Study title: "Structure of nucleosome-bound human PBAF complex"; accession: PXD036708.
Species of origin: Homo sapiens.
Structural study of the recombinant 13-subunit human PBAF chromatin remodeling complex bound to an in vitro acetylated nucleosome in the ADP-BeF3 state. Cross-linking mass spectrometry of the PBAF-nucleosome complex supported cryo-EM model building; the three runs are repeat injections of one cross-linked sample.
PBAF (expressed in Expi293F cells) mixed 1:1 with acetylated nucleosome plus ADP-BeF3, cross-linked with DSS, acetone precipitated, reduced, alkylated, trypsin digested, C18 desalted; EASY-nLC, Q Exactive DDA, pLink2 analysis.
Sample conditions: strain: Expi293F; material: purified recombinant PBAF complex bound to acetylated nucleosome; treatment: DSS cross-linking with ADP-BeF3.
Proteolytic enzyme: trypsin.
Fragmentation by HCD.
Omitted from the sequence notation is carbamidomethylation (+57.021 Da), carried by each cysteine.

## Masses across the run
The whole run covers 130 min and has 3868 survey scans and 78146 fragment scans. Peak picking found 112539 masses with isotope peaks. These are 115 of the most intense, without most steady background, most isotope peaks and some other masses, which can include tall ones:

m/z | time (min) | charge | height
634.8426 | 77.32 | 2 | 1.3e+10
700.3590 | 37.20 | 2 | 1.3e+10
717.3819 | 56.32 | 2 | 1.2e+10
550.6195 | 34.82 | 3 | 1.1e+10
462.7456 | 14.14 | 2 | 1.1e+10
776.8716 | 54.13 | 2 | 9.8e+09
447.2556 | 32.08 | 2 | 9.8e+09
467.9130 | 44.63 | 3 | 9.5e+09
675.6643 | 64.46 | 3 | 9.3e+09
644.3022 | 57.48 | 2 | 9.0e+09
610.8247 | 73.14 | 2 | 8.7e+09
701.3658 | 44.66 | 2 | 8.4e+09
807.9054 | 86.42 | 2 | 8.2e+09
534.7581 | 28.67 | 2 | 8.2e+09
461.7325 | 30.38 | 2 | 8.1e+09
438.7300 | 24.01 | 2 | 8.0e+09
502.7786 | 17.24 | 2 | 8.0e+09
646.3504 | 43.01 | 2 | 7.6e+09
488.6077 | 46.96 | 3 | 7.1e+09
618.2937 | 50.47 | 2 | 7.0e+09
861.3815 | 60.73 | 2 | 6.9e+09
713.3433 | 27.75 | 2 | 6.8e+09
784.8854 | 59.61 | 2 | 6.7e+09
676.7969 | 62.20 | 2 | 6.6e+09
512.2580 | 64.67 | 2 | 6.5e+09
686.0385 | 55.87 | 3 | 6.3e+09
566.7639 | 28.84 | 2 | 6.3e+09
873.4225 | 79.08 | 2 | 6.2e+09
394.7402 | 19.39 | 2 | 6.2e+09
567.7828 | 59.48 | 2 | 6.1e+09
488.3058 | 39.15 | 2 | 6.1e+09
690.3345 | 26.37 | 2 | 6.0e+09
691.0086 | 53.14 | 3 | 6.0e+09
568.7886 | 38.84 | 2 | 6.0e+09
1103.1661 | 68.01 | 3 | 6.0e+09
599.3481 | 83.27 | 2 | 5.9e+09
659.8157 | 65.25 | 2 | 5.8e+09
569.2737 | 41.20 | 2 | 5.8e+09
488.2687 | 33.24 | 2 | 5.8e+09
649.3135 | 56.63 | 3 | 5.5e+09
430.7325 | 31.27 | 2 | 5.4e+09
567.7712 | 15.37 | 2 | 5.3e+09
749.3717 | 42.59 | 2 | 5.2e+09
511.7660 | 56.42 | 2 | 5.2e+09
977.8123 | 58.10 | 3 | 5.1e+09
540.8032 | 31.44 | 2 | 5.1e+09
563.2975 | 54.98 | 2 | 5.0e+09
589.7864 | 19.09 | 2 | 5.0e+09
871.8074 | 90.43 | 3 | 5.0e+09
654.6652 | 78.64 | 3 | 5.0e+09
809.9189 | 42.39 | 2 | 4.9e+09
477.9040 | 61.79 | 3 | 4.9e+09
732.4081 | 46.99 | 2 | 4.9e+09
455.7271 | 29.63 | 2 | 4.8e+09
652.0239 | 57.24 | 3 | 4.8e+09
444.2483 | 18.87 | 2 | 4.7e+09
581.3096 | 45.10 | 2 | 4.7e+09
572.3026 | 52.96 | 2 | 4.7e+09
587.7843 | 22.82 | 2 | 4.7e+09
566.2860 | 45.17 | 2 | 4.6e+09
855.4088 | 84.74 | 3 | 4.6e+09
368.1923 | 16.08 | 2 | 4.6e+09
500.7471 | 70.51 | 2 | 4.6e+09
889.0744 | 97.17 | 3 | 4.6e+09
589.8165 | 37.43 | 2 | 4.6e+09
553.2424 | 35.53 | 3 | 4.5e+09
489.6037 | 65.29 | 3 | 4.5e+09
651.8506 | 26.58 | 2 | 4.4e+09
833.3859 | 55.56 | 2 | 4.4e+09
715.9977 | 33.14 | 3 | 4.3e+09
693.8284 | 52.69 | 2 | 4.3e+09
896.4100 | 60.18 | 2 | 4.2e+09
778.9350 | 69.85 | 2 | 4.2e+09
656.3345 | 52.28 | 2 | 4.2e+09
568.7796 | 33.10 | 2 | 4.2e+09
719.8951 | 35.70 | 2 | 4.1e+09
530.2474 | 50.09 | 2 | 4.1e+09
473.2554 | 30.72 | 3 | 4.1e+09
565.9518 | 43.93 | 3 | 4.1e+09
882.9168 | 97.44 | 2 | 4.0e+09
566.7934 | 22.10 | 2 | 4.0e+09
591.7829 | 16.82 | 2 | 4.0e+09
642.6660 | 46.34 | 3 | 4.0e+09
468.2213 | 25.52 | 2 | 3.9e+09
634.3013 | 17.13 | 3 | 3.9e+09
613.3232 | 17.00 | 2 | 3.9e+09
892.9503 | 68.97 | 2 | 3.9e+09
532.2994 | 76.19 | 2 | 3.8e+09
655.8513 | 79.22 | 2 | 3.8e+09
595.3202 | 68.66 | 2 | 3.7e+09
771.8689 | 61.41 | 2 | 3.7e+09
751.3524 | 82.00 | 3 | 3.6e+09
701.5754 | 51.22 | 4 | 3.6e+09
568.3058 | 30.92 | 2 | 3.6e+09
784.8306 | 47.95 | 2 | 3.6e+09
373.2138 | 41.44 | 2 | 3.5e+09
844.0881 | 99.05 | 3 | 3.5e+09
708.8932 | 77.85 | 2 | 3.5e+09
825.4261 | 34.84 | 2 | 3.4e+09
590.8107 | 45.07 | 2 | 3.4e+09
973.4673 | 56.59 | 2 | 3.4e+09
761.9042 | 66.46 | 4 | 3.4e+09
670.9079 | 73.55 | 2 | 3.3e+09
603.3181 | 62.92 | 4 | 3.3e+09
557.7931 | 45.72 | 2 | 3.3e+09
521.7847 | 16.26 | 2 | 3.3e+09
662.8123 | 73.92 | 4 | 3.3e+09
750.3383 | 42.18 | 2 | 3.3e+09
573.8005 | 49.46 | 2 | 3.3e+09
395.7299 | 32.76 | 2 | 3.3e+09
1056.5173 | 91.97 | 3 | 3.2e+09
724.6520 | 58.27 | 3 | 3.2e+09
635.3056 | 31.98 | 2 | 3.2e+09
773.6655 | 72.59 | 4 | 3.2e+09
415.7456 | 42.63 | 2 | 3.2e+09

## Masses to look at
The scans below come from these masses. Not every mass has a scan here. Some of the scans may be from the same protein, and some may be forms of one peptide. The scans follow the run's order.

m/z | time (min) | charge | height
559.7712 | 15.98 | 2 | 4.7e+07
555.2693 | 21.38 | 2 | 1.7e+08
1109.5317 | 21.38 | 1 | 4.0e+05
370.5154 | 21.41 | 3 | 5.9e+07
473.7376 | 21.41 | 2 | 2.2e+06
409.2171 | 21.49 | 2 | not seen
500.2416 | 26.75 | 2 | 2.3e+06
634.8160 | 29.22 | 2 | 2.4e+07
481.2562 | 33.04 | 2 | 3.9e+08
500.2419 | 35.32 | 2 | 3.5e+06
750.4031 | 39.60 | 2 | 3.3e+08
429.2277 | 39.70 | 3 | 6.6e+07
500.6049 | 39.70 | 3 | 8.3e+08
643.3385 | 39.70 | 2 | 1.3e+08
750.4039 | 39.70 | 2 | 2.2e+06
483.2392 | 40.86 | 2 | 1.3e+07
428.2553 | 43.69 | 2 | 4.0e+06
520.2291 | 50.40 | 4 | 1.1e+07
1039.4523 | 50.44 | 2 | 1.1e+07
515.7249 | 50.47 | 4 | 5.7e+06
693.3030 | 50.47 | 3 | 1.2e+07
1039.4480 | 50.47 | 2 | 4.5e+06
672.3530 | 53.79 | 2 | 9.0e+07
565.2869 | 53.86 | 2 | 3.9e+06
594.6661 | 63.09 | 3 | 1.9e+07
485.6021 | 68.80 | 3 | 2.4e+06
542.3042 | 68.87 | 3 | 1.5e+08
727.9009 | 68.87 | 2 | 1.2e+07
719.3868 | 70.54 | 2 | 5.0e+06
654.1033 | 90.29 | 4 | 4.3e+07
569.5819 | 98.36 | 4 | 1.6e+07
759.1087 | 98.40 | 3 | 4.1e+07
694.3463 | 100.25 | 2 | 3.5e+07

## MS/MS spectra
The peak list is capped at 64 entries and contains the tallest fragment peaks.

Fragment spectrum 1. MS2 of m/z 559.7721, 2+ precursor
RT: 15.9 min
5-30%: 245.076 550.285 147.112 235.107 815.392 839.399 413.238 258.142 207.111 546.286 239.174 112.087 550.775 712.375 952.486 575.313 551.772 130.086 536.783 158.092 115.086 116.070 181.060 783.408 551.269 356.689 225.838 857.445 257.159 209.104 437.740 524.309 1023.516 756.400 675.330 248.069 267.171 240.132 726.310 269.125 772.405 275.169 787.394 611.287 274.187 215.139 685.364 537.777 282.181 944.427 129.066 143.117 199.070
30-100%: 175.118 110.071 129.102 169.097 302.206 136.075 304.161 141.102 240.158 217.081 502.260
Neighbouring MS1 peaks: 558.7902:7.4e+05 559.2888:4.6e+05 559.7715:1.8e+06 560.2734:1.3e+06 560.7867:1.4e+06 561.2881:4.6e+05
Leading candidate: DETARLEER
Confidence: 80%
Other candidates: nothing close
From: Histone acetyltransferase KAT2A (KAT2A, Q92830), if the peptide is right
Peak annotations: [(175.12, "y1"), (304.16, "y2"), (217.08, "a2"), (502.26, "y8²⁺"), (245.08, "b2"), (815.39, "b7"), (546.29, "y4"), (112.09, "imm. R-NH3"), (158.09, "y1-NH3"), (857.45, "y7-NH3"), (437.74, "y7²⁺"), (756.40, "y6-NH3"), (787.39, "a7"), (685.36, "y5-NH3"), (944.43, "b8")]

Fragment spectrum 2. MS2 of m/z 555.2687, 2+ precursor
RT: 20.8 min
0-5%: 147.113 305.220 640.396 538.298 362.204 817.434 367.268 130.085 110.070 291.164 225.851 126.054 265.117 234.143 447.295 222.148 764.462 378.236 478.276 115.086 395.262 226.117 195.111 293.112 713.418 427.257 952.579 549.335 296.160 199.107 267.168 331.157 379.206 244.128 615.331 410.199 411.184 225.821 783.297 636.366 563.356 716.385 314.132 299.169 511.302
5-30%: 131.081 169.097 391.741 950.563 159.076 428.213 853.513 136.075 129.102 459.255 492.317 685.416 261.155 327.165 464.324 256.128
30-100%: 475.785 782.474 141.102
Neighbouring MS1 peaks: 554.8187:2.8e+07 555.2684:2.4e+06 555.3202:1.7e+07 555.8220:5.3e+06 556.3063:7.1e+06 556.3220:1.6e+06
Leading candidate: YETTHVFGR
Confidence: 90%
Other candidates: nothing close
From: Histone acetyltransferase KAT2A (KAT2A, Q92830)
Peak annotations: [(136.08, "imm. Y"), (817.43, "y7"), (110.07, "imm. H"), (265.12, "a2"), (478.28, "y4"), (293.11, "b2"), (379.21, "y3"), (615.33, "y5"), (716.39, "y6")]

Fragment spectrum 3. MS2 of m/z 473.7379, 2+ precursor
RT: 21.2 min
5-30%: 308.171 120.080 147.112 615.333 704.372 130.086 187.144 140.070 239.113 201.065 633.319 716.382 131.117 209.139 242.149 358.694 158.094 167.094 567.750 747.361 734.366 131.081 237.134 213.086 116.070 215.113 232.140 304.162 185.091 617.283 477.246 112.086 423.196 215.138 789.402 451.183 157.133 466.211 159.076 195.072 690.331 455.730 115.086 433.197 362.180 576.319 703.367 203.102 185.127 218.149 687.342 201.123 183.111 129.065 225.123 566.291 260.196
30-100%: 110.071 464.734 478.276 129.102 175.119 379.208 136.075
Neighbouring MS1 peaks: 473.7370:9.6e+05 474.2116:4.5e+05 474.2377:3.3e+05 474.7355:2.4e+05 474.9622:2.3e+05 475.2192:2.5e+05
Relative to scan 2, this peptide measures about 163.06 Da lighter. Recurring here: scan 2's y3, y4, y5 and y6.
Leading candidate: ETTHVFGR
Confidence: 99%
Other candidates: nothing close
From: Histone acetyltransferase KAT2A (KAT2A, Q92830)
Peak annotations: [(110.07, "imm. H"), (464.73, "parent-H2O²⁺"), (478.28, "y4"), (175.12, "y1"), (379.21, "y3"), (308.17, "y5²⁺"), (120.08, "imm. F"), (615.33, "y5"), (239.11, "int(TH)"), (716.38, "y6"), (209.14, "int(HV-CO)"), (358.69, "y6²⁺"), (158.09, "y1-NH3"), (237.13, "int(HV)"), (213.09, "b2-H2O"), (215.11, "y2-NH3"), (232.14, "y2"), (112.09, "imm. R-NH3"), (362.18, "y3-NH3"), (203.10, "a2")]

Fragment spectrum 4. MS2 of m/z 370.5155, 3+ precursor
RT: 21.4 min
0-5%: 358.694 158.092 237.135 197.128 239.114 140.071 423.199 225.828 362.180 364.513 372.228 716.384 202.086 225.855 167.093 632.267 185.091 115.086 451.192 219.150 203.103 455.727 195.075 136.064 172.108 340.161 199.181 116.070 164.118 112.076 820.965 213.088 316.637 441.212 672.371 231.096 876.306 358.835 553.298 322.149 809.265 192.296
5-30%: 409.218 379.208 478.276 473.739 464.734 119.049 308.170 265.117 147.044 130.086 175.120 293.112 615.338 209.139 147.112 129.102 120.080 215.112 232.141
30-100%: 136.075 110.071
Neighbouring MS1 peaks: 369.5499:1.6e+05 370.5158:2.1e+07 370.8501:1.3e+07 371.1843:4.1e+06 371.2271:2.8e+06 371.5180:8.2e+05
The same neutral mass as scan 2, at another charge. The peaks in common include that scan's b2, y3, y4, y5 and y6.
Leading candidate: YETTHVFGR
Confidence: 99%
Other candidates: nothing close
From: Histone acetyltransferase KAT2A (KAT2A, Q92830)
Peak annotations: [(136.08, "imm. Y"), (110.07, "imm. H"), (409.22, "y7²⁺"), (379.21, "y3"), (478.28, "y4"), (473.74, "y8²⁺"), (464.73, "y8-H2O²⁺"), (308.17, "y5²⁺"), (265.12, "a2"), (175.12, "y1"), (293.11, "b2"), (615.34, "y5"), (209.14, "int(HV-CO)"), (120.08, "imm. F"), (215.11, "y2-NH3"), (232.14, "y2"), (358.69, "y6²⁺"), (158.09, "y1-NH3"), (237.14, "int(HV)"), (239.11, "int(TH)"), (362.18, "y3-NH3"), (364.51, "parent-H2O³⁺"), (716.38, "y6"), (632.27, "b5"), (185.09, "int(TT-H2O)"), (203.10, "int(TT)"), (340.16, "int(TTH)"), (213.09, "int(ET-H2O)"), (316.64, "b5²⁺"), (231.10, "int(ET)"), (322.15, "int(TTH-H2O)")]

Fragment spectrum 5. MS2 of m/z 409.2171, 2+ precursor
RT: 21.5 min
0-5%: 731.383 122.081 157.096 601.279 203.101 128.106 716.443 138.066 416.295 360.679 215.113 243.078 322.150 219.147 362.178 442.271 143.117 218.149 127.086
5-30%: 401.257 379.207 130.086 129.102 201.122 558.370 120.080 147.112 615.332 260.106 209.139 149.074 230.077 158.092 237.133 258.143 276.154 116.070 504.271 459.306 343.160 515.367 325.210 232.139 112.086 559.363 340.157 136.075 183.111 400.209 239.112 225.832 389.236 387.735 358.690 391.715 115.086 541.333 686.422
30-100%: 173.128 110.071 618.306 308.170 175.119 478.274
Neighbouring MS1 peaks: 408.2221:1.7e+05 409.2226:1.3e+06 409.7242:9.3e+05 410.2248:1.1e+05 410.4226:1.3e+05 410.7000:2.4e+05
Relative to scan 3, this peptide measures about 129.04 Da lighter. The peaks in common include that scan's y1, y2, y3, y4, y5, y5²⁺ and y6²⁺.
Leading candidate: TTHVFGR
Confidence: 99%
Other candidates: nothing close
From: Histone acetyltransferase KAT2A (KAT2A, Q92830)
Peak annotations: [(110.07, "imm. H"), (308.17, "y5²⁺"), (175.12, "y1"), (478.27, "y4"), (379.21, "y3"), (120.08, "imm. F"), (615.33, "y5"), (158.09, "y1-NH3"), (232.14, "y2"), (112.09, "imm. R-NH3"), (340.16, "b3"), (400.21, "parent-H2O²⁺"), (358.69, "y6²⁺"), (203.10, "b2"), (215.11, "y2-NH3"), (322.15, "b3-H2O"), (362.18, "y3-NH3")]

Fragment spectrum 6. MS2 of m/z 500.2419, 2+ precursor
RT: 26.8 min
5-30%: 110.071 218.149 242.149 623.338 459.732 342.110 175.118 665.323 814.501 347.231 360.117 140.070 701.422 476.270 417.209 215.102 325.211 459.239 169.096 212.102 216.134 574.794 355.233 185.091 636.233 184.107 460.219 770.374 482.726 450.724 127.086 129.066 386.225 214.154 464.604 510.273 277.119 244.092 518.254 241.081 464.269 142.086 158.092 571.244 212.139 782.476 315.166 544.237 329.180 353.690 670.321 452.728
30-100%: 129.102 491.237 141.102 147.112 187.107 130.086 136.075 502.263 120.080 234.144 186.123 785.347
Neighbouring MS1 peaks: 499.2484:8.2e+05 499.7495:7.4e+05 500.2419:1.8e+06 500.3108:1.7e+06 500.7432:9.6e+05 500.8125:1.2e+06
Leading candidate: QTM[+15.9949]FELSK
Confidence: 99%
Other candidates: nothing close
From: Histone acetyltransferase KAT2A (KAT2A, Q92830)
Peak annotations: [(129.10, "y1-H2O"), (491.24, "parent-H2O²⁺"), (147.11, "y1"), (130.09, "y1-NH3"), (120.08, "imm. F"), (234.14, "y2"), (623.34, "y5"), (347.23, "y3"), (360.12, "b3-NH3"), (476.27, "y4"), (459.24, "y4-NH3"), (212.10, "b2-H2O"), (216.13, "y2-H2O"), (636.23, "b5-NH3"), (460.22, "b4-CH4SO"), (770.37, "y6")]

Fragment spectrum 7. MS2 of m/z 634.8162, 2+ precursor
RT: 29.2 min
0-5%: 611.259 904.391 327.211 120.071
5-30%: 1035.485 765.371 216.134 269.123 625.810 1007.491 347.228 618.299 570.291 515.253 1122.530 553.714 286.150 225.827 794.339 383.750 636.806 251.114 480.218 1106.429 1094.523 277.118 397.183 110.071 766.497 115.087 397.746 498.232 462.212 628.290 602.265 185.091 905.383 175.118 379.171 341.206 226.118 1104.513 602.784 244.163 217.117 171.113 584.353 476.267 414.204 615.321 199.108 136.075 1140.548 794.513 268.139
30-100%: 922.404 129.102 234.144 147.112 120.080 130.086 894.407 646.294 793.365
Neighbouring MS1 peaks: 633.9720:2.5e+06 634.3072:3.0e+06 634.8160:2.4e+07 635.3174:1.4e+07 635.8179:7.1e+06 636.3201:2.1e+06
Against scan 6, this peptide measures about 269.15 Da heavier. Shared peaks include scan 6's y1, y2, y3 and y4.
Leading candidate: ERQTMFELSK
Confidence: 99%
Other candidates: nothing close
From: Histone acetyltransferase KAT2A (KAT2A, Q92830)
Peak annotations: [(922.40, "b7"), (129.10, "y1-H2O"), (234.14, "y2"), (147.11, "y1"), (120.08, "imm. F"), (130.09, "y1-NH3"), (894.41, "a7"), (646.29, "b5"), (793.37, "b6"), (1035.49, "b8"), (765.37, "a6"), (216.13, "y2-H2O"), (269.12, "b2-NH3"), (625.81, "parent-H2O²⁺"), (1007.49, "a8"), (347.23, "y3"), (618.30, "a5"), (570.29, "y9²⁺"), (515.25, "b4"), (1122.53, "b9"), (286.15, "b2"), (1094.52, "a9"), (277.12, "int(FE)"), (397.18, "b6²⁺"), (498.23, "b4-NH3"), (628.29, "b5-H2O"), (905.38, "b7-NH3"), (1104.51, "b9-H2O"), (217.12, "y2-NH3"), (476.27, "y4"), (414.20, "b3"), (268.14, "b2-H2O"), (904.39, "b7-H2O")]

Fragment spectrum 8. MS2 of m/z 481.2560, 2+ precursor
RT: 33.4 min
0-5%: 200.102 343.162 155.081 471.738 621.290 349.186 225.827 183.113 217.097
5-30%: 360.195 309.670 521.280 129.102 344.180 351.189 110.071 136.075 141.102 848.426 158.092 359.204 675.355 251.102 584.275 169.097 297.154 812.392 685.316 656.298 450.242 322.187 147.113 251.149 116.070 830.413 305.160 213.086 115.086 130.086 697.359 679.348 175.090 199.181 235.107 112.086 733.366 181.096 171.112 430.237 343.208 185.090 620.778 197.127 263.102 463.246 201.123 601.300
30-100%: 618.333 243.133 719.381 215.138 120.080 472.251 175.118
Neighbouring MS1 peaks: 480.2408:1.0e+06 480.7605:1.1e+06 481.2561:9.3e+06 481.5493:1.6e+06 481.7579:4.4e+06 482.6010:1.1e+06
Leading candidate: LETPAQFR
Confidence: 99%
Other candidates: nothing close
From: Histone acetyltransferase KAT2A (KAT2A, Q92830)
Peak annotations: [(618.33, "y5"), (243.13, "b2"), (719.38, "y6"), (215.14, "a2"), (120.08, "imm. F"), (472.25, "parent-H2O²⁺"), (175.12, "y1"), (360.20, "y6²⁺"), (309.67, "y5²⁺"), (521.28, "y4"), (344.18, "b3"), (351.19, "y6-H2O²⁺"), (141.10, "int(PA-CO)"), (848.43, "y7"), (158.09, "y1-NH3"), (169.10, "int(PA)"), (297.15, "int(PAQ)"), (450.24, "y3"), (322.19, "y2"), (830.41, "y7-H2O"), (305.16, "y2-NH3"), (112.09, "imm. R-NH3"), (200.10, "int(AQ)")]

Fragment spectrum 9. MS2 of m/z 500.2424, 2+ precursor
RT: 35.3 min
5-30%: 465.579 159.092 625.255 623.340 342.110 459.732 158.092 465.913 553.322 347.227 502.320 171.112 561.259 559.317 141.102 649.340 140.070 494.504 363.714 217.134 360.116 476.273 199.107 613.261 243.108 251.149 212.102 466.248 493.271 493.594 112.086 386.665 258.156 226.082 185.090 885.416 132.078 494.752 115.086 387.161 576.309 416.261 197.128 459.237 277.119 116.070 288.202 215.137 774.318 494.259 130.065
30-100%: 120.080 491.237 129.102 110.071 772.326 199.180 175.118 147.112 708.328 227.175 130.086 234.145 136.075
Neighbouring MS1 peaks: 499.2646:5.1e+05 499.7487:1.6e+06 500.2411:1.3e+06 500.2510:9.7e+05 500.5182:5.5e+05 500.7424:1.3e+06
Same precursor as scan 6, but 9 min later. The peaks in common include scan 6's y1, y2, y3, y4 and y5.
Leading candidate: QTM[+15.9949]FELSK
Confidence: 99%
Other candidates: nothing close
From: Histone acetyltransferase KAT2A (KAT2A, Q92830)
Peak annotations: [(120.08, "imm. F"), (491.24, "parent-H2O²⁺"), (129.10, "y1-H2O"), (147.11, "y1"), (130.09, "y1-NH3"), (234.15, "y2"), (623.34, "y5"), (347.23, "y3"), (360.12, "b3-NH3"), (476.27, "y4"), (212.10, "b2-H2O"), (459.24, "y4-NH3")]

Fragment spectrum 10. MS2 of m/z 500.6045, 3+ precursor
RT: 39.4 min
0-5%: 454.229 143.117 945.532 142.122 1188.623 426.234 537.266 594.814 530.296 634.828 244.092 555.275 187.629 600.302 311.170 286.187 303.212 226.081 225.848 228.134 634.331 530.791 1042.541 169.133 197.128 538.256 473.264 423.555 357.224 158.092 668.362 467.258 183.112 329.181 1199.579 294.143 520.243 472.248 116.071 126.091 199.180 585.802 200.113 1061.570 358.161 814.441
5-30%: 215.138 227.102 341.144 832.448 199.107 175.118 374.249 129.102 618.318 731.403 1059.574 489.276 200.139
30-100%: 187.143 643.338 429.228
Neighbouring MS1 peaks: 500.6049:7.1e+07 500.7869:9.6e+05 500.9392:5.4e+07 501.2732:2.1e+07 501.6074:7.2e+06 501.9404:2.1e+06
Leading candidate: TLPENLTLEDAKR
Confidence: 99%
Other candidates: nothing close
From: Histone acetyltransferase KAT2A (KAT2A, Q92830)
Peak annotations: [(187.14, "a2"), (643.34, "y11²⁺"), (429.23, "y11³⁺"), (215.14, "b2"), (227.10, "int(PE)"), (341.14, "int(PEN)"), (832.45, "y7"), (199.11, "int(PE-CO)"), (175.12, "y1"), (374.25, "y3"), (618.32, "y5"), (731.40, "y6"), (1059.57, "y9"), (489.28, "y4"), (200.14, "int(AK)"), (454.23, "int(LPEN)"), (945.53, "y8"), (1188.62, "y10"), (537.27, "b5-H2O"), (594.81, "y10²⁺"), (530.30, "y9²⁺"), (634.83, "y11-NH3²⁺"), (244.09, "int(EN)"), (555.28, "b5"), (187.63, "y3²⁺"), (600.30, "y5-H2O"), (311.17, "int(NLT-H2O)"), (286.19, "y2-NH3"), (303.21, "y2"), (226.08, "int(EN-H2O)"), (228.13, "int(NL)"), (634.33, "y11-H2O²⁺"), (1042.54, "y9-NH3"), (197.13, "b2-H2O"), (357.22, "y3-NH3"), (158.09, "y1-NH3"), (668.36, "b6"), (329.18, "int(NLT)"), (472.25, "y4-NH3"), (585.80, "y10-H2O²⁺"), (358.16, "int(LED)"), (814.44, "y7-H2O")]

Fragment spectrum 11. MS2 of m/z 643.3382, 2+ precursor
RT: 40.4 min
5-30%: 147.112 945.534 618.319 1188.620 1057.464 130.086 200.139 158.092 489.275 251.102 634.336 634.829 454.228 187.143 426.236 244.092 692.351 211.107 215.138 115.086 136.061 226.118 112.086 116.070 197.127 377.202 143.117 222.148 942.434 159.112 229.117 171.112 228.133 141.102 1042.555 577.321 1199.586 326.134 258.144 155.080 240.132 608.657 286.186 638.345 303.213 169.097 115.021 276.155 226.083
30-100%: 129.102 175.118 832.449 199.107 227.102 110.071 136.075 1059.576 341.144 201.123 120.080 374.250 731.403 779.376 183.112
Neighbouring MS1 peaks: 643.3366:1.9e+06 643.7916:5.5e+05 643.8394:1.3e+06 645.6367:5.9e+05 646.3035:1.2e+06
Relative to scan 10, the neutral mass is about 214.13 Da lighter. The two peak together, so the shorter may have broken off the longer in the ion source. The peaks in common include scan 10's y3, y4, y5, y6, y7, y8, y9 and y10. Moved by the same mass: that scan's b5 to 341.14 (b3 here), b6 to 454.23 (b4 here).
Leading candidate: PENLTLEDAKR
Confidence: 99%
Other candidates: nothing close
From: Histone acetyltransferase KAT2A (KAT2A, Q92830)
Peak annotations: [(175.12, "y1"), (832.45, "y7"), (199.11, "a2"), (227.10, "b2"), (1059.58, "y9"), (341.14, "b3"), (374.25, "y3"), (731.40, "y6"), (945.53, "y8"), (618.32, "y5"), (1188.62, "y10"), (200.14, "int(AK)"), (158.09, "y1-NH3"), (489.28, "y4"), (634.34, "parent-H2O²⁺"), (634.83, "parent-NH3²⁺"), (454.23, "b4"), (187.14, "int(LT-CO)"), (426.24, "a4"), (244.09, "int(EN)"), (215.14, "int(LT)"), (112.09, "imm. R-NH3"), (197.13, "int(LT-H2O)"), (228.13, "int(NL)"), (1042.56, "y9-NH3"), (286.19, "y2-NH3"), (303.21, "y2"), (226.08, "int(EN-H2O)")]

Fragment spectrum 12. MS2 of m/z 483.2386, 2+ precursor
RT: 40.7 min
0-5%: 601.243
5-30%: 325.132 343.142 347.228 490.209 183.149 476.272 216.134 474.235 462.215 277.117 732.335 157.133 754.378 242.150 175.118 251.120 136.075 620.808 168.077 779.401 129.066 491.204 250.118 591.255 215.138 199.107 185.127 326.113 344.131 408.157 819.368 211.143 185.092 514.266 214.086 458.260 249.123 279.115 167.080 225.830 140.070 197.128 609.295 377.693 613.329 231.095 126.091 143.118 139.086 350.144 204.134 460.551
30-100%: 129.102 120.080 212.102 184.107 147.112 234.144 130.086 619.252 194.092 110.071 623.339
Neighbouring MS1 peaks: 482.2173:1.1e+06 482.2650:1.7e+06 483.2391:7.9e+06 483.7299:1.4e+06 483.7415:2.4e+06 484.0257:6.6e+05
Against scan 6, this peptide measures about 34.01 Da lighter. Shared peaks include that scan's y1, y2, y3, y4 and y5.
Leading candidate: QT[-18.0106]MFELSK
Confidence: 90%
Other candidates: nothing close
From: Histone acetyltransferase KAT2A (KAT2A, Q92830)
Peak annotations: [(129.10, "y1-H2O"), (120.08, "imm. F"), (212.10, "b2"), (184.11, "a2"), (147.11, "y1"), (234.14, "y2"), (130.09, "y1-NH3"), (619.25, "b5"), (194.09, "b2-H2O"), (623.34, "y5"), (325.13, "b3-H2O"), (343.14, "b3"), (347.23, "y3"), (490.21, "b4"), (476.27, "y4"), (216.13, "y2-H2O"), (474.24, "parent-H2O²⁺"), (462.22, "a4"), (277.12, "int(FE)"), (732.34, "b6"), (754.38, "y6"), (251.12, "int(MF-CO)"), (591.26, "a5"), (326.11, "b3-NH3"), (408.16, "int(MFE)"), (819.37, "b7"), (458.26, "y4-H2O"), (249.12, "int(FE-CO)"), (279.12, "int(MF)"), (377.69, "y6²⁺"), (601.24, "b5-H2O")]

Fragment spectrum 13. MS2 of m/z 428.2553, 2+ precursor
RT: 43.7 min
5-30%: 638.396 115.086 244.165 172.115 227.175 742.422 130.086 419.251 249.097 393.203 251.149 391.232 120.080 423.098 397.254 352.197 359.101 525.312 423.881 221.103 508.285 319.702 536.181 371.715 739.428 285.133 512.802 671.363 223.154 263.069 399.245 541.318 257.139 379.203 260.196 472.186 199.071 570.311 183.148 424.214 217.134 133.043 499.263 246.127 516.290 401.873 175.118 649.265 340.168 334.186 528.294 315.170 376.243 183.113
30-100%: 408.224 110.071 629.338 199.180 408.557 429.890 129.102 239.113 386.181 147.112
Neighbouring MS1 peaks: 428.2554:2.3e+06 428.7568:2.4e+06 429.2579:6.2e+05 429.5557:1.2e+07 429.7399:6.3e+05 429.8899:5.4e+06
Leading candidate: ILTHFPK
Confidence: 99%
Other candidates: nothing close
From: Histone acetyltransferase KAT2A (KAT2A, Q92830) (or a close relative)
Peak annotations: [(110.07, "imm. H"), (629.34, "y5"), (199.18, "a2"), (129.10, "y1-H2O"), (386.18, "int(THF)"), (147.11, "y1"), (244.17, "y2"), (227.18, "b2"), (742.42, "y6"), (130.09, "y1-NH3"), (419.25, "parent-H2O²⁺"), (391.23, "y3"), (120.08, "imm. F"), (352.20, "int(LTH)"), (371.72, "y6²⁺"), (499.26, "int(LTHF)"), (334.19, "int(LTH-H2O)"), (528.29, "y4"), (315.17, "y5²⁺")]

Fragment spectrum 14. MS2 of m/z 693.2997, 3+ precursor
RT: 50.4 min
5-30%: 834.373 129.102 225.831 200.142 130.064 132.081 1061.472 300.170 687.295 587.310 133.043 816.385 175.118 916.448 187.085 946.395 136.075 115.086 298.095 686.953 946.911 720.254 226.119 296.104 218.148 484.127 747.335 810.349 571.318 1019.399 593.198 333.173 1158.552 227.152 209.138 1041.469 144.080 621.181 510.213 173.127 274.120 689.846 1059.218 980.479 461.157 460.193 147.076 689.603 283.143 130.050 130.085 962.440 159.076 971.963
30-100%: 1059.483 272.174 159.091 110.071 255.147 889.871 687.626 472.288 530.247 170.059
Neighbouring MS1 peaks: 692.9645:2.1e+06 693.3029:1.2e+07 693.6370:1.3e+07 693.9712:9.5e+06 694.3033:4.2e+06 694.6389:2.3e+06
Leading candidate: WLCYCHVPQSCDSLPR
Confidence: 99%
Other candidates: nothing close
From: Histone acetyltransferase KAT2A (KAT2A, Q92830)
Peak annotations: [(1059.48, "y9"), (272.17, "y2"), (159.09, "imm. W"), (110.07, "imm. H"), (255.15, "y2-NH3"), (889.87, "y14²⁺"), (687.63, "parent-NH3³⁺"), (472.29, "y4"), (530.25, "y9²⁺"), (834.37, "y7"), (300.17, "b2"), (687.30, "parent-H2O³⁺"), (587.31, "y5"), (133.04, "imm. C(cam)"), (175.12, "y1"), (136.08, "imm. Y"), (298.10, "int(CH)"), (226.12, "int(PQ)"), (484.13, "int(CYC)"), (747.34, "y6"), (1158.55, "y10"), (1041.47, "y9-H2O"), (510.21, "b7²⁺"), (274.12, "int(LC)"), (461.16, "int(YCH)"), (460.19, "b3"), (962.44, "y8")]

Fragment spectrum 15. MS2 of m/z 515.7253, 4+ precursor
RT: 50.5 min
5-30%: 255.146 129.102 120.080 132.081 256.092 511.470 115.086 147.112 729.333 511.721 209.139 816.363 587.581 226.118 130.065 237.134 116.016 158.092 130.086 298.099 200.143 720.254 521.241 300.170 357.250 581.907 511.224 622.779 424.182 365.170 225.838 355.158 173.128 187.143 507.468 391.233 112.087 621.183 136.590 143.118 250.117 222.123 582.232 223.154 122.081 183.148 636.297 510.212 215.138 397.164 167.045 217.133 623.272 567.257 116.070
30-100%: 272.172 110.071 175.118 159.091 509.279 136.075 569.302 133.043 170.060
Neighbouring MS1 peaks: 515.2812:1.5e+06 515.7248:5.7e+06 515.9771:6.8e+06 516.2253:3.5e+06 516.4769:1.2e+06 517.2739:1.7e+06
Leading candidate: WLCYCHVPQSCD[-18.0106]SLPR
Confidence: 50%
Other candidates: WLCYCHVPQSCDS[-18.0106]LPR [40%]
The doubt is over which residue is modified.
From: Histone acetyltransferase KAT2A (KAT2A, Q92830)
Peak annotations, taking the likeliest candidate: [(272.17, "y2"), (110.07, "imm. H"), (175.12, "y1"), (159.09, "imm. W"), (136.08, "imm. Y"), (569.30, "y5"), (133.04, "imm. C(cam)"), (255.15, "y2-NH3"), (511.47, "parent-NH3⁴⁺"), (729.33, "y6"), (511.72, "parent-NH3⁴⁺ M+1"), (209.14, "int(HV-CO)"), (816.36, "y7"), (587.58, "y14³⁺"), (226.12, "int(PQ)"), (237.13, "int(HV)"), (158.09, "y1-NH3"), (521.24, "y9²⁺"), (300.17, "b2"), (511.22, "parent-H2O⁴⁺"), (365.17, "y6²⁺"), (112.09, "imm. R-NH3"), (136.59, "y2²⁺"), (510.21, "b7²⁺"), (397.16, "int(CHV)")]

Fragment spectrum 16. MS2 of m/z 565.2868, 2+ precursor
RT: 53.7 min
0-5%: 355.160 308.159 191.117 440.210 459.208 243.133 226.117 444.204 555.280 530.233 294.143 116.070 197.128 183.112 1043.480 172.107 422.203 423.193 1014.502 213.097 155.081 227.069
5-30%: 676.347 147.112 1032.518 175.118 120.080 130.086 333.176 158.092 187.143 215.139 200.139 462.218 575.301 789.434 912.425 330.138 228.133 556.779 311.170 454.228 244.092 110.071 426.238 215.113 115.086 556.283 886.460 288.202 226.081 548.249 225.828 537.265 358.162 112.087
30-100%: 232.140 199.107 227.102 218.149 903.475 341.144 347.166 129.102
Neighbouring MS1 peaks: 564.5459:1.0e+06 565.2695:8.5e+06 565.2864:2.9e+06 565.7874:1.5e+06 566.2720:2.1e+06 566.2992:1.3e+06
Compared with scan 11, the neutral mass is about 156.10 Da lighter. Shared peaks include scan 11's b2, b3 and b4. Moved by the same mass: scan 11's y2 to 147.11 (y1 here), y3 to 218.15 (y2 here), y4 to 333.18 (y3 here), y5 to 462.22 (y4 here), y6 to 575.30 (y5 here).
Leading candidate: PENLTLEDAK
Confidence: 99%
Other candidates: nothing close
From: Histone acetyltransferase KAT2A (KAT2A, Q92830)
Peak annotations: [(199.11, "a2"), (227.10, "b2"), (218.15, "y2"), (903.48, "y8"), (341.14, "b3"), (129.10, "y1-H2O"), (676.35, "y6"), (147.11, "y1"), (1032.52, "y9"), (130.09, "y1-NH3"), (333.18, "y3"), (187.14, "int(LT-CO)"), (215.14, "int(LT)"), (200.14, "y2-H2O"), (462.22, "y4"), (575.30, "y5"), (789.43, "y7"), (912.43, "b8"), (228.13, "int(NL)"), (556.78, "parent-NH3²⁺"), (454.23, "b4"), (244.09, "int(EN)"), (556.28, "parent-H2O²⁺"), (226.08, "int(EN-H2O)"), (537.27, "b5-H2O"), (358.16, "int(LED)"), (459.21, "int(TLED)"), (243.13, "int(LE)"), (444.20, "y4-H2O"), (555.28, "b5"), (197.13, "int(LT-H2O)"), (1014.50, "y9-H2O")]

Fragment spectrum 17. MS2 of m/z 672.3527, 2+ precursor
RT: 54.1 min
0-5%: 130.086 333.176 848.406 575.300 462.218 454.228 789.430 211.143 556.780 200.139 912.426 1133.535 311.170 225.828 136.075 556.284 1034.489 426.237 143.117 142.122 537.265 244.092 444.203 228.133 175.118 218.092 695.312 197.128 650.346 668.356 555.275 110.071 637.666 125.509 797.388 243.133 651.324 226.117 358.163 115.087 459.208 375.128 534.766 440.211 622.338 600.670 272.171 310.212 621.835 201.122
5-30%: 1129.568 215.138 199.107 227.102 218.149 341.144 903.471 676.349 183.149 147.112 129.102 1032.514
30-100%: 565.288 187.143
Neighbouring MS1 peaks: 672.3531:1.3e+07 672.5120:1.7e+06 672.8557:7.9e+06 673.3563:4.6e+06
Relative to scan 10, this peptide measures about 156.10 Da lighter. Recurring here: scan 10's b2, b5 and b6. Shifted by that mass: that scan's y2 to 147.11 (y1 here), y3 to 218.15 (y2 here), y4 to 333.18 (y3 here), y5 to 462.22 (y4 here), y6 to 575.30 (y5 here).
Leading candidate: TLPENLTLEDAK
Confidence: 99%
Other candidates: nothing close
From: Histone acetyltransferase KAT2A (KAT2A, Q92830)
Peak annotations: [(565.29, "y10²⁺"), (187.14, "a2"), (1129.57, "y10"), (215.14, "b2"), (199.11, "int(PE-CO)"), (227.10, "int(PE)"), (218.15, "y2"), (341.14, "int(PEN)"), (903.47, "y8"), (676.35, "y6"), (183.15, "int(LP-CO)"), (147.11, "y1"), (129.10, "y1-H2O"), (1032.51, "y9"), (130.09, "y1-NH3"), (333.18, "y3"), (575.30, "y5"), (462.22, "y4"), (454.23, "int(LPEN)"), (789.43, "y7"), (211.14, "int(LP)"), (556.78, "y10-NH3²⁺"), (200.14, "y2-H2O"), (556.28, "y10-H2O²⁺"), (537.27, "b5-H2O"), (244.09, "int(EN)"), (444.20, "y4-H2O"), (228.13, "int(NL)"), (197.13, "b2-H2O"), (650.35, "b6-H2O"), (668.36, "b6"), (555.28, "b5"), (243.13, "int(LE)"), (459.21, "int(TLED)"), (622.34, "y11²⁺ M+1"), (621.84, "y11²⁺"), (201.12, "y2-NH3")]

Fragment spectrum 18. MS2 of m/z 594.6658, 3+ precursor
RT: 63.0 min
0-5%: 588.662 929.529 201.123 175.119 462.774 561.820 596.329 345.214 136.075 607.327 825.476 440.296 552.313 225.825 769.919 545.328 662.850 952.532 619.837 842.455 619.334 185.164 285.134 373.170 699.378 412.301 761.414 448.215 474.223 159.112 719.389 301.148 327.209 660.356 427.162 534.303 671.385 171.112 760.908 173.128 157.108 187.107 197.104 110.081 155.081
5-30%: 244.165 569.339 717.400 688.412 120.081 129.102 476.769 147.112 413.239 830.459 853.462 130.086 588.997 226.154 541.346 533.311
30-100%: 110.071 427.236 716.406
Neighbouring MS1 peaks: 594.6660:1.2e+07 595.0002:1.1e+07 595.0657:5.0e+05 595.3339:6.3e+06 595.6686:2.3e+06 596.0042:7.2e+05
Leading candidate: RGIIEFHVIGN[+0.9840]SLTPK
Confidence: 99%
Other candidates: nothing close
From: Histone acetyltransferase KAT2A (KAT2A, Q92830)
Peak annotations: [(110.07, "imm. H"), (427.24, "b7²⁺"), (716.41, "b6"), (244.17, "y2"), (569.34, "b5"), (688.41, "a6"), (120.08, "imm. F"), (129.10, "y1-H2O"), (476.77, "b8²⁺"), (147.11, "y1"), (413.24, "int(GIIE)"), (830.46, "y8"), (853.46, "b7"), (130.09, "y1-NH3"), (589.00, "parent-NH3³⁺"), (226.15, "y2-H2O"), (541.35, "a5"), (533.31, "b9²⁺"), (588.66, "parent-H2O³⁺"), (929.53, "y9"), (201.12, "int(SL)"), (561.82, "b10²⁺"), (345.21, "y3"), (607.33, "y11²⁺"), (440.30, "b4"), (552.31, "b5-NH3"), (769.92, "b14²⁺"), (545.33, "y5"), (662.85, "b12²⁺"), (952.53, "b8"), (619.84, "b11²⁺ M+1"), (619.33, "b11²⁺"), (285.13, "int(FH)"), (373.17, "int(IGN[+0.9840]S)"), (699.38, "b6-NH3"), (412.30, "a4"), (761.41, "b14-NH3²⁺"), (719.39, "b13²⁺"), (327.21, "b3"), (660.36, "y6"), (171.11, "int(GI)"), (760.91, "b14-H2O²⁺"), (173.13, "int(SL-CO)"), (197.10, "b2-NH3")]

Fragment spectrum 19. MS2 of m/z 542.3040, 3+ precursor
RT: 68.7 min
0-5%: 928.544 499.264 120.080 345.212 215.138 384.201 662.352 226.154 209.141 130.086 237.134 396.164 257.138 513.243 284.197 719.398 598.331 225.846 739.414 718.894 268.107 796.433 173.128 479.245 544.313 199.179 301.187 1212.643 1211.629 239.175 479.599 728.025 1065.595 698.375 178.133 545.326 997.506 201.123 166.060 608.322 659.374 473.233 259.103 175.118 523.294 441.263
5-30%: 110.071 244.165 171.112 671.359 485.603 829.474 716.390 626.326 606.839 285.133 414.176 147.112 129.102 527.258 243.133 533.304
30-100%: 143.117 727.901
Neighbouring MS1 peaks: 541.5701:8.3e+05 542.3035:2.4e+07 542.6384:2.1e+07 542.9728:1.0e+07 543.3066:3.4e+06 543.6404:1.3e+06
Compared with scan 18, this peptide measures about 157.09 Da lighter. Shared peaks include scan 18's y1, y2, y3 and y5.
Leading candidate: GIIEFHVIGNSLTPK
Confidence: 99%
Other candidates: nothing close
From: Histone acetyltransferase KAT2A (KAT2A, Q92830)
Peak annotations: [(143.12, "a2"), (727.90, "y13²⁺"), (110.07, "imm. H"), (244.17, "y2"), (171.11, "b2"), (671.36, "y12²⁺"), (485.60, "y13³⁺"), (829.47, "y8"), (716.39, "y7"), (606.84, "y11²⁺"), (285.13, "int(FH)"), (414.18, "int(EFH)"), (147.11, "y1"), (129.10, "y1-H2O"), (527.26, "int(IEFH)"), (243.13, "int(IE)"), (533.30, "y10²⁺"), (928.54, "y9"), (120.08, "imm. F"), (345.21, "y3"), (215.14, "int(LT)"), (384.20, "int(FHV)"), (662.35, "y12-H2O²⁺"), (226.15, "y2-H2O"), (209.14, "int(HV-CO)"), (130.09, "y1-NH3"), (237.13, "int(HV)"), (396.16, "int(EFH-H2O)"), (257.14, "int(FH-CO)"), (513.24, "int(EFHV)"), (284.20, "b3"), (719.40, "y13-H2O²⁺ M+1"), (718.89, "y13-H2O²⁺"), (796.43, "b7"), (173.13, "int(SL-CO)"), (1065.60, "y10"), (698.38, "y7-H2O"), (545.33, "y5"), (201.12, "int(SL)"), (659.37, "y6"), (259.10, "int(GNS)"), (523.29, "y14³⁺")]

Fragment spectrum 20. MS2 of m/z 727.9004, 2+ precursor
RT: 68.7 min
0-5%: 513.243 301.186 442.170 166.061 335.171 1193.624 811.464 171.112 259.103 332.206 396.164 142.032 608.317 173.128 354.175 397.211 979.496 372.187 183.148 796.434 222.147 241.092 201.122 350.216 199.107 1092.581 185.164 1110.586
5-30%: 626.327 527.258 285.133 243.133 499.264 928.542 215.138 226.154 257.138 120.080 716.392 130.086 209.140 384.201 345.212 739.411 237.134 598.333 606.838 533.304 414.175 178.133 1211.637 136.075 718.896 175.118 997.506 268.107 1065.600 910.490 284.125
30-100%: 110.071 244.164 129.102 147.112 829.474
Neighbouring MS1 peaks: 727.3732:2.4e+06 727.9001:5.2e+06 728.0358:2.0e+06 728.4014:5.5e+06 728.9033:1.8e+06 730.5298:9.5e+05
Relative to scan 19, this peptide measures about 170.10 Da lighter. The two peak together, so the shorter may have broken off the longer in the ion source. Shared peaks include that scan's y2, y3, y7, y8, y9, y10, y10²⁺ and y11²⁺. Moved by the same mass: that scan's b7 to 626.33 (b5 here).
Leading candidate: IEFHVIGNSLTPK
Confidence: 99%
Other candidates: nothing close
From: Histone acetyltransferase KAT2A (KAT2A, Q92830)
Peak annotations: [(110.07, "imm. H"), (244.16, "y2"), (129.10, "y1-H2O"), (147.11, "y1"), (829.47, "y8"), (626.33, "b5"), (527.26, "b4"), (285.13, "int(FH)"), (243.13, "b2"), (499.26, "a4"), (928.54, "y9"), (215.14, "a2"), (226.15, "y2-H2O"), (257.14, "int(FH-CO)"), (120.08, "imm. F"), (716.39, "y7"), (130.09, "y1-NH3"), (209.14, "int(HV-CO)"), (384.20, "int(FHV)"), (345.21, "y3"), (739.41, "b6"), (237.13, "int(HV)"), (598.33, "a5"), (606.84, "y11²⁺"), (533.30, "y10²⁺"), (414.18, "int(EFH)"), (1211.64, "b11"), (718.90, "parent-H2O²⁺"), (997.51, "b9"), (1065.60, "y10"), (513.24, "int(EFHV)"), (1193.62, "b11-H2O"), (811.46, "y8-H2O"), (171.11, "int(IG)"), (259.10, "int(GNS)"), (396.16, "int(EFH-H2O)"), (608.32, "b5-H2O"), (173.13, "int(SL-CO)"), (979.50, "b9-H2O"), (372.19, "b3-H2O"), (796.43, "b7"), (241.09, "int(GNS-H2O)"), (201.12, "int(SL)"), (350.22, "int(HVI)"), (199.11, "int(TP)"), (1092.58, "b10-H2O"), (1110.59, "b10")]

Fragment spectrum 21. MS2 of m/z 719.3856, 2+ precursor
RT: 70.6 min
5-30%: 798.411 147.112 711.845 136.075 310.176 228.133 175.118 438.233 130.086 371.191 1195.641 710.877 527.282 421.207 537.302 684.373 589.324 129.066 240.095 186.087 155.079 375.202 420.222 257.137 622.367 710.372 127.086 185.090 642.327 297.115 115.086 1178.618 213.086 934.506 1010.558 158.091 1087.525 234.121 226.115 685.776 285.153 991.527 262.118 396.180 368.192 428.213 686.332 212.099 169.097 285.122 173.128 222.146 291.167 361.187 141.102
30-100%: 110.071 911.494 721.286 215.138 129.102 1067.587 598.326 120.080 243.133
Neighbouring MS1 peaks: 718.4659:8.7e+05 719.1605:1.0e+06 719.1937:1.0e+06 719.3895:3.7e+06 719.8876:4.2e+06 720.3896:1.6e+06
Leading candidate: IEQGVLNFVQYK
Confidence: 99%
Other candidates: nothing close
From: Histone acetyltransferase KAT2A (KAT2A, Q92830)
Peak annotations: [(911.49, "y7"), (215.14, "a2"), (129.10, "y1-H2O"), (1067.59, "y9"), (598.33, "y10²⁺"), (120.08, "imm. F"), (243.13, "b2"), (798.41, "y6"), (147.11, "y1"), (136.08, "imm. Y"), (310.18, "y2"), (228.13, "int(LN)"), (438.23, "y3"), (130.09, "y1-NH3"), (371.19, "b3"), (1195.64, "y10"), (710.88, "parent-NH3²⁺"), (527.28, "b5"), (421.21, "y3-NH3"), (537.30, "y4"), (684.37, "y5"), (186.09, "int(QG)"), (375.20, "int(LNF)"), (420.22, "y3-H2O"), (1178.62, "y10-NH3"), (1010.56, "y8"), (158.09, "int(QG-CO)"), (234.12, "int(NF-CO)"), (285.15, "int(QGV)"), (262.12, "int(NF)"), (428.21, "b4"), (361.19, "int(NFV)")]

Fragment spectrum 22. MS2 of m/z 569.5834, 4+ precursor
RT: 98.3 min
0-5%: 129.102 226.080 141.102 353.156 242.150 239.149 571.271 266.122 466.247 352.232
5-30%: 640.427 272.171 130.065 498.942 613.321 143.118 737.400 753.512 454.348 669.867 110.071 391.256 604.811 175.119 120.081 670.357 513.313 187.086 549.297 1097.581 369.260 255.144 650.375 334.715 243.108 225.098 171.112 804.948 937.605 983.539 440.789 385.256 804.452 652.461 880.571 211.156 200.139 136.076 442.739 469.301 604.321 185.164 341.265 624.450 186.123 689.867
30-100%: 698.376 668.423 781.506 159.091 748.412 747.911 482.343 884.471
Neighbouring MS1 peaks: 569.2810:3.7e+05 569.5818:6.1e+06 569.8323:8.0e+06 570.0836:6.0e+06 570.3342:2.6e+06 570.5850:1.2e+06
Leading candidate: RVLLWLVGLQNVFSHQLPR
Confidence: 99%
Other candidates: nothing close
From: Histone acetyltransferase KAT2A (KAT2A, Q92830)
Peak annotations: [(698.38, "y12²⁺"), (668.42, "b5"), (781.51, "b6"), (159.09, "imm. W"), (748.41, "y13²⁺ M+1"), (747.91, "y13²⁺"), (482.34, "b4"), (884.47, "y7"), (640.43, "a5"), (272.17, "y2"), (498.94, "y13³⁺"), (613.32, "y10²⁺"), (143.12, "int(GL-CO)"), (737.40, "y6"), (753.51, "a6"), (454.35, "a4"), (669.87, "y11²⁺"), (110.07, "imm. H"), (391.26, "b6²⁺"), (604.81, "y10-NH3²⁺"), (175.12, "y1"), (120.08, "b2-NH3²⁺"), (513.31, "y4"), (549.30, "y9²⁺"), (1097.58, "y9"), (369.26, "b3"), (255.14, "y2-NH3"), (650.38, "y5"), (334.72, "b5²⁺"), (243.11, "int(QN)"), (225.10, "int(SH)"), (171.11, "int(GL)"), (804.95, "y14²⁺ M+1"), (983.54, "y8"), (440.79, "b7²⁺"), (385.26, "y3"), (804.45, "y14²⁺"), (880.57, "b7"), (442.74, "y7²⁺"), (469.30, "b8²⁺"), (604.32, "y10-H2O²⁺"), (341.27, "a3"), (689.87, "y12-NH3²⁺"), (353.16, "int(SHQ)"), (242.15, "int(LQ)"), (239.15, "b2-NH3"), (266.12, "int(HQ)"), (352.23, "b3-NH3")]

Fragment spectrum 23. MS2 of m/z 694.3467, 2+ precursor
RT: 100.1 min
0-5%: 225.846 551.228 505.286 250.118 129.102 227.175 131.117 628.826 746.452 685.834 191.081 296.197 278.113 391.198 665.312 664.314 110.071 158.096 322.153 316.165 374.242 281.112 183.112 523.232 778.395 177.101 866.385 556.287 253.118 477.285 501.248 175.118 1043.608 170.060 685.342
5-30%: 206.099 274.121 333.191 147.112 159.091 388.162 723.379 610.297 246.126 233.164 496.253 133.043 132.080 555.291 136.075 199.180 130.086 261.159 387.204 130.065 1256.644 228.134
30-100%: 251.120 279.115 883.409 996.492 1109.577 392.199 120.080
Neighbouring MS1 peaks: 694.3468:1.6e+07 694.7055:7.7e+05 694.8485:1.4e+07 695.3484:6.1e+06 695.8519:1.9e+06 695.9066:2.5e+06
Leading candidate: MFLLCLNYWK
Confidence: 99%
Other candidates: nothing close
From: Histone acetyltransferase KAT2A (KAT2A, Q92830)
Peak annotations: [(251.12, "a2"), (279.12, "b2"), (883.41, "y6"), (996.49, "y7"), (1109.58, "y8"), (392.20, "b3"), (120.08, "imm. F"), (274.12, "int(LC)"), (333.19, "y2"), (147.11, "y1"), (159.09, "imm. W"), (388.16, "int(CLN)"), (723.38, "y5"), (610.30, "y4"), (246.13, "int(LC-CO)"), (233.16, "int(FL-CO)"), (496.25, "y3"), (133.04, "imm. C(cam)"), (555.29, "y8²⁺"), (136.08, "imm. Y"), (199.18, "int(LL-CO)"), (130.09, "y1-NH3"), (261.16, "int(FL)"), (387.20, "int(LLC)"), (1256.64, "y9"), (228.13, "int(LN)"), (551.23, "int(CLNY)"), (505.29, "b4"), (250.12, "int(NY-CO)"), (129.10, "y1-H2O"), (227.18, "int(LL)"), (628.83, "y9²⁺"), (685.83, "parent-NH3²⁺"), (278.11, "int(NY)"), (391.20, "int(LNY)"), (665.31, "b5"), (316.17, "y2-NH3"), (374.24, "int(FLL)"), (778.40, "b6"), (866.39, "y6-NH3"), (477.29, "a4"), (501.25, "int(LCLN)"), (685.34, "parent-H2O²⁺")]

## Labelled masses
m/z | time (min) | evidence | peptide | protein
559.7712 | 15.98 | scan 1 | DETARLEER (uncertain) | KAT2A, if the peptide is right
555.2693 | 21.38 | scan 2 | YETTHVFGR | KAT2A
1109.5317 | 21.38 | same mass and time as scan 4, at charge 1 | YETTHVFGR | KAT2A
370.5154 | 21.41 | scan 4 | YETTHVFGR | KAT2A
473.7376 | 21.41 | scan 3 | ETTHVFGR | KAT2A
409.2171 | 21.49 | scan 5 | TTHVFGR | KAT2A
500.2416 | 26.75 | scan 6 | QTM[+15.9949]FELSK | KAT2A
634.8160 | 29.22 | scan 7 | ERQTMFELSK | KAT2A
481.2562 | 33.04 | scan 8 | LETPAQFR | KAT2A
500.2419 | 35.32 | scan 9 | QTM[+15.9949]FELSK | KAT2A
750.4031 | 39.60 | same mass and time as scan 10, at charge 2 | TLPENLTLEDAKR | KAT2A
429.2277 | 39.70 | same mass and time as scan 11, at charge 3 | PENLTLEDAKR | KAT2A
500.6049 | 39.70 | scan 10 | TLPENLTLEDAKR | KAT2A
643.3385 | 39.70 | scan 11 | PENLTLEDAKR | KAT2A
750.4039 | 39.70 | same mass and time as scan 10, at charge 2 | TLPENLTLEDAKR | KAT2A
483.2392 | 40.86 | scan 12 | QT[-18.0106]MFELSK | KAT2A
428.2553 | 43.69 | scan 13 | ILTHFPK | KAT2A (or a close relative)
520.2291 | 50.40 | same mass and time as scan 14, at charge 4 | WLCYCHVPQSCDSLPR | KAT2A
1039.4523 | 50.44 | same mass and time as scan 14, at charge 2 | WLCYCHVPQSCDSLPR | KAT2A
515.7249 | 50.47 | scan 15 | WLCYCHVPQSCD[-18.0106]SLPR (site uncertain) | KAT2A
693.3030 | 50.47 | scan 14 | WLCYCHVPQSCDSLPR | KAT2A
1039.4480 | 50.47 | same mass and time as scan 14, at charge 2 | WLCYCHVPQSCDSLPR | KAT2A
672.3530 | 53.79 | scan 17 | TLPENLTLEDAK | KAT2A
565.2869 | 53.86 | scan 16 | PENLTLEDAK | KAT2A
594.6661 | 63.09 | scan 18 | RGIIEFHVIGN[+0.9840]SLTPK | KAT2A
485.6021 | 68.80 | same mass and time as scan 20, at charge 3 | IEFHVIGNSLTPK | KAT2A
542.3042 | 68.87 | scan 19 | GIIEFHVIGNSLTPK | KAT2A
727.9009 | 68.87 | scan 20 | IEFHVIGNSLTPK | KAT2A
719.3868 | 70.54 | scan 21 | IEQGVLNFVQYK | KAT2A
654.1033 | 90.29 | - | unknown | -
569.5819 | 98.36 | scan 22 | RVLLWLVGLQNVFSHQLPR | KAT2A
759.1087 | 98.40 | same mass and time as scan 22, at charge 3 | RVLLWLVGLQNVFSHQLPR | KAT2A
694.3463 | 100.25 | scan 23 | MFLLCLNYWK | KAT2A

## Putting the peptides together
- Scans 2, 3, 4, 5, 6, 7, 8, 9, 10, 11, 12, 13, 14, 15, 16, 17, 18, 19, 20, 21, 22 and 23: 18 peptides of Histone acetyltransferase KAT2A (KAT2A, Q92830). These scans cover residues 231-242, 250-277, 295-319, 352-358, 435-447, 496-511 and 515-533 of its 837 residues. 1 of the peptides could also come from a close relative. Scan 1 may belong here too.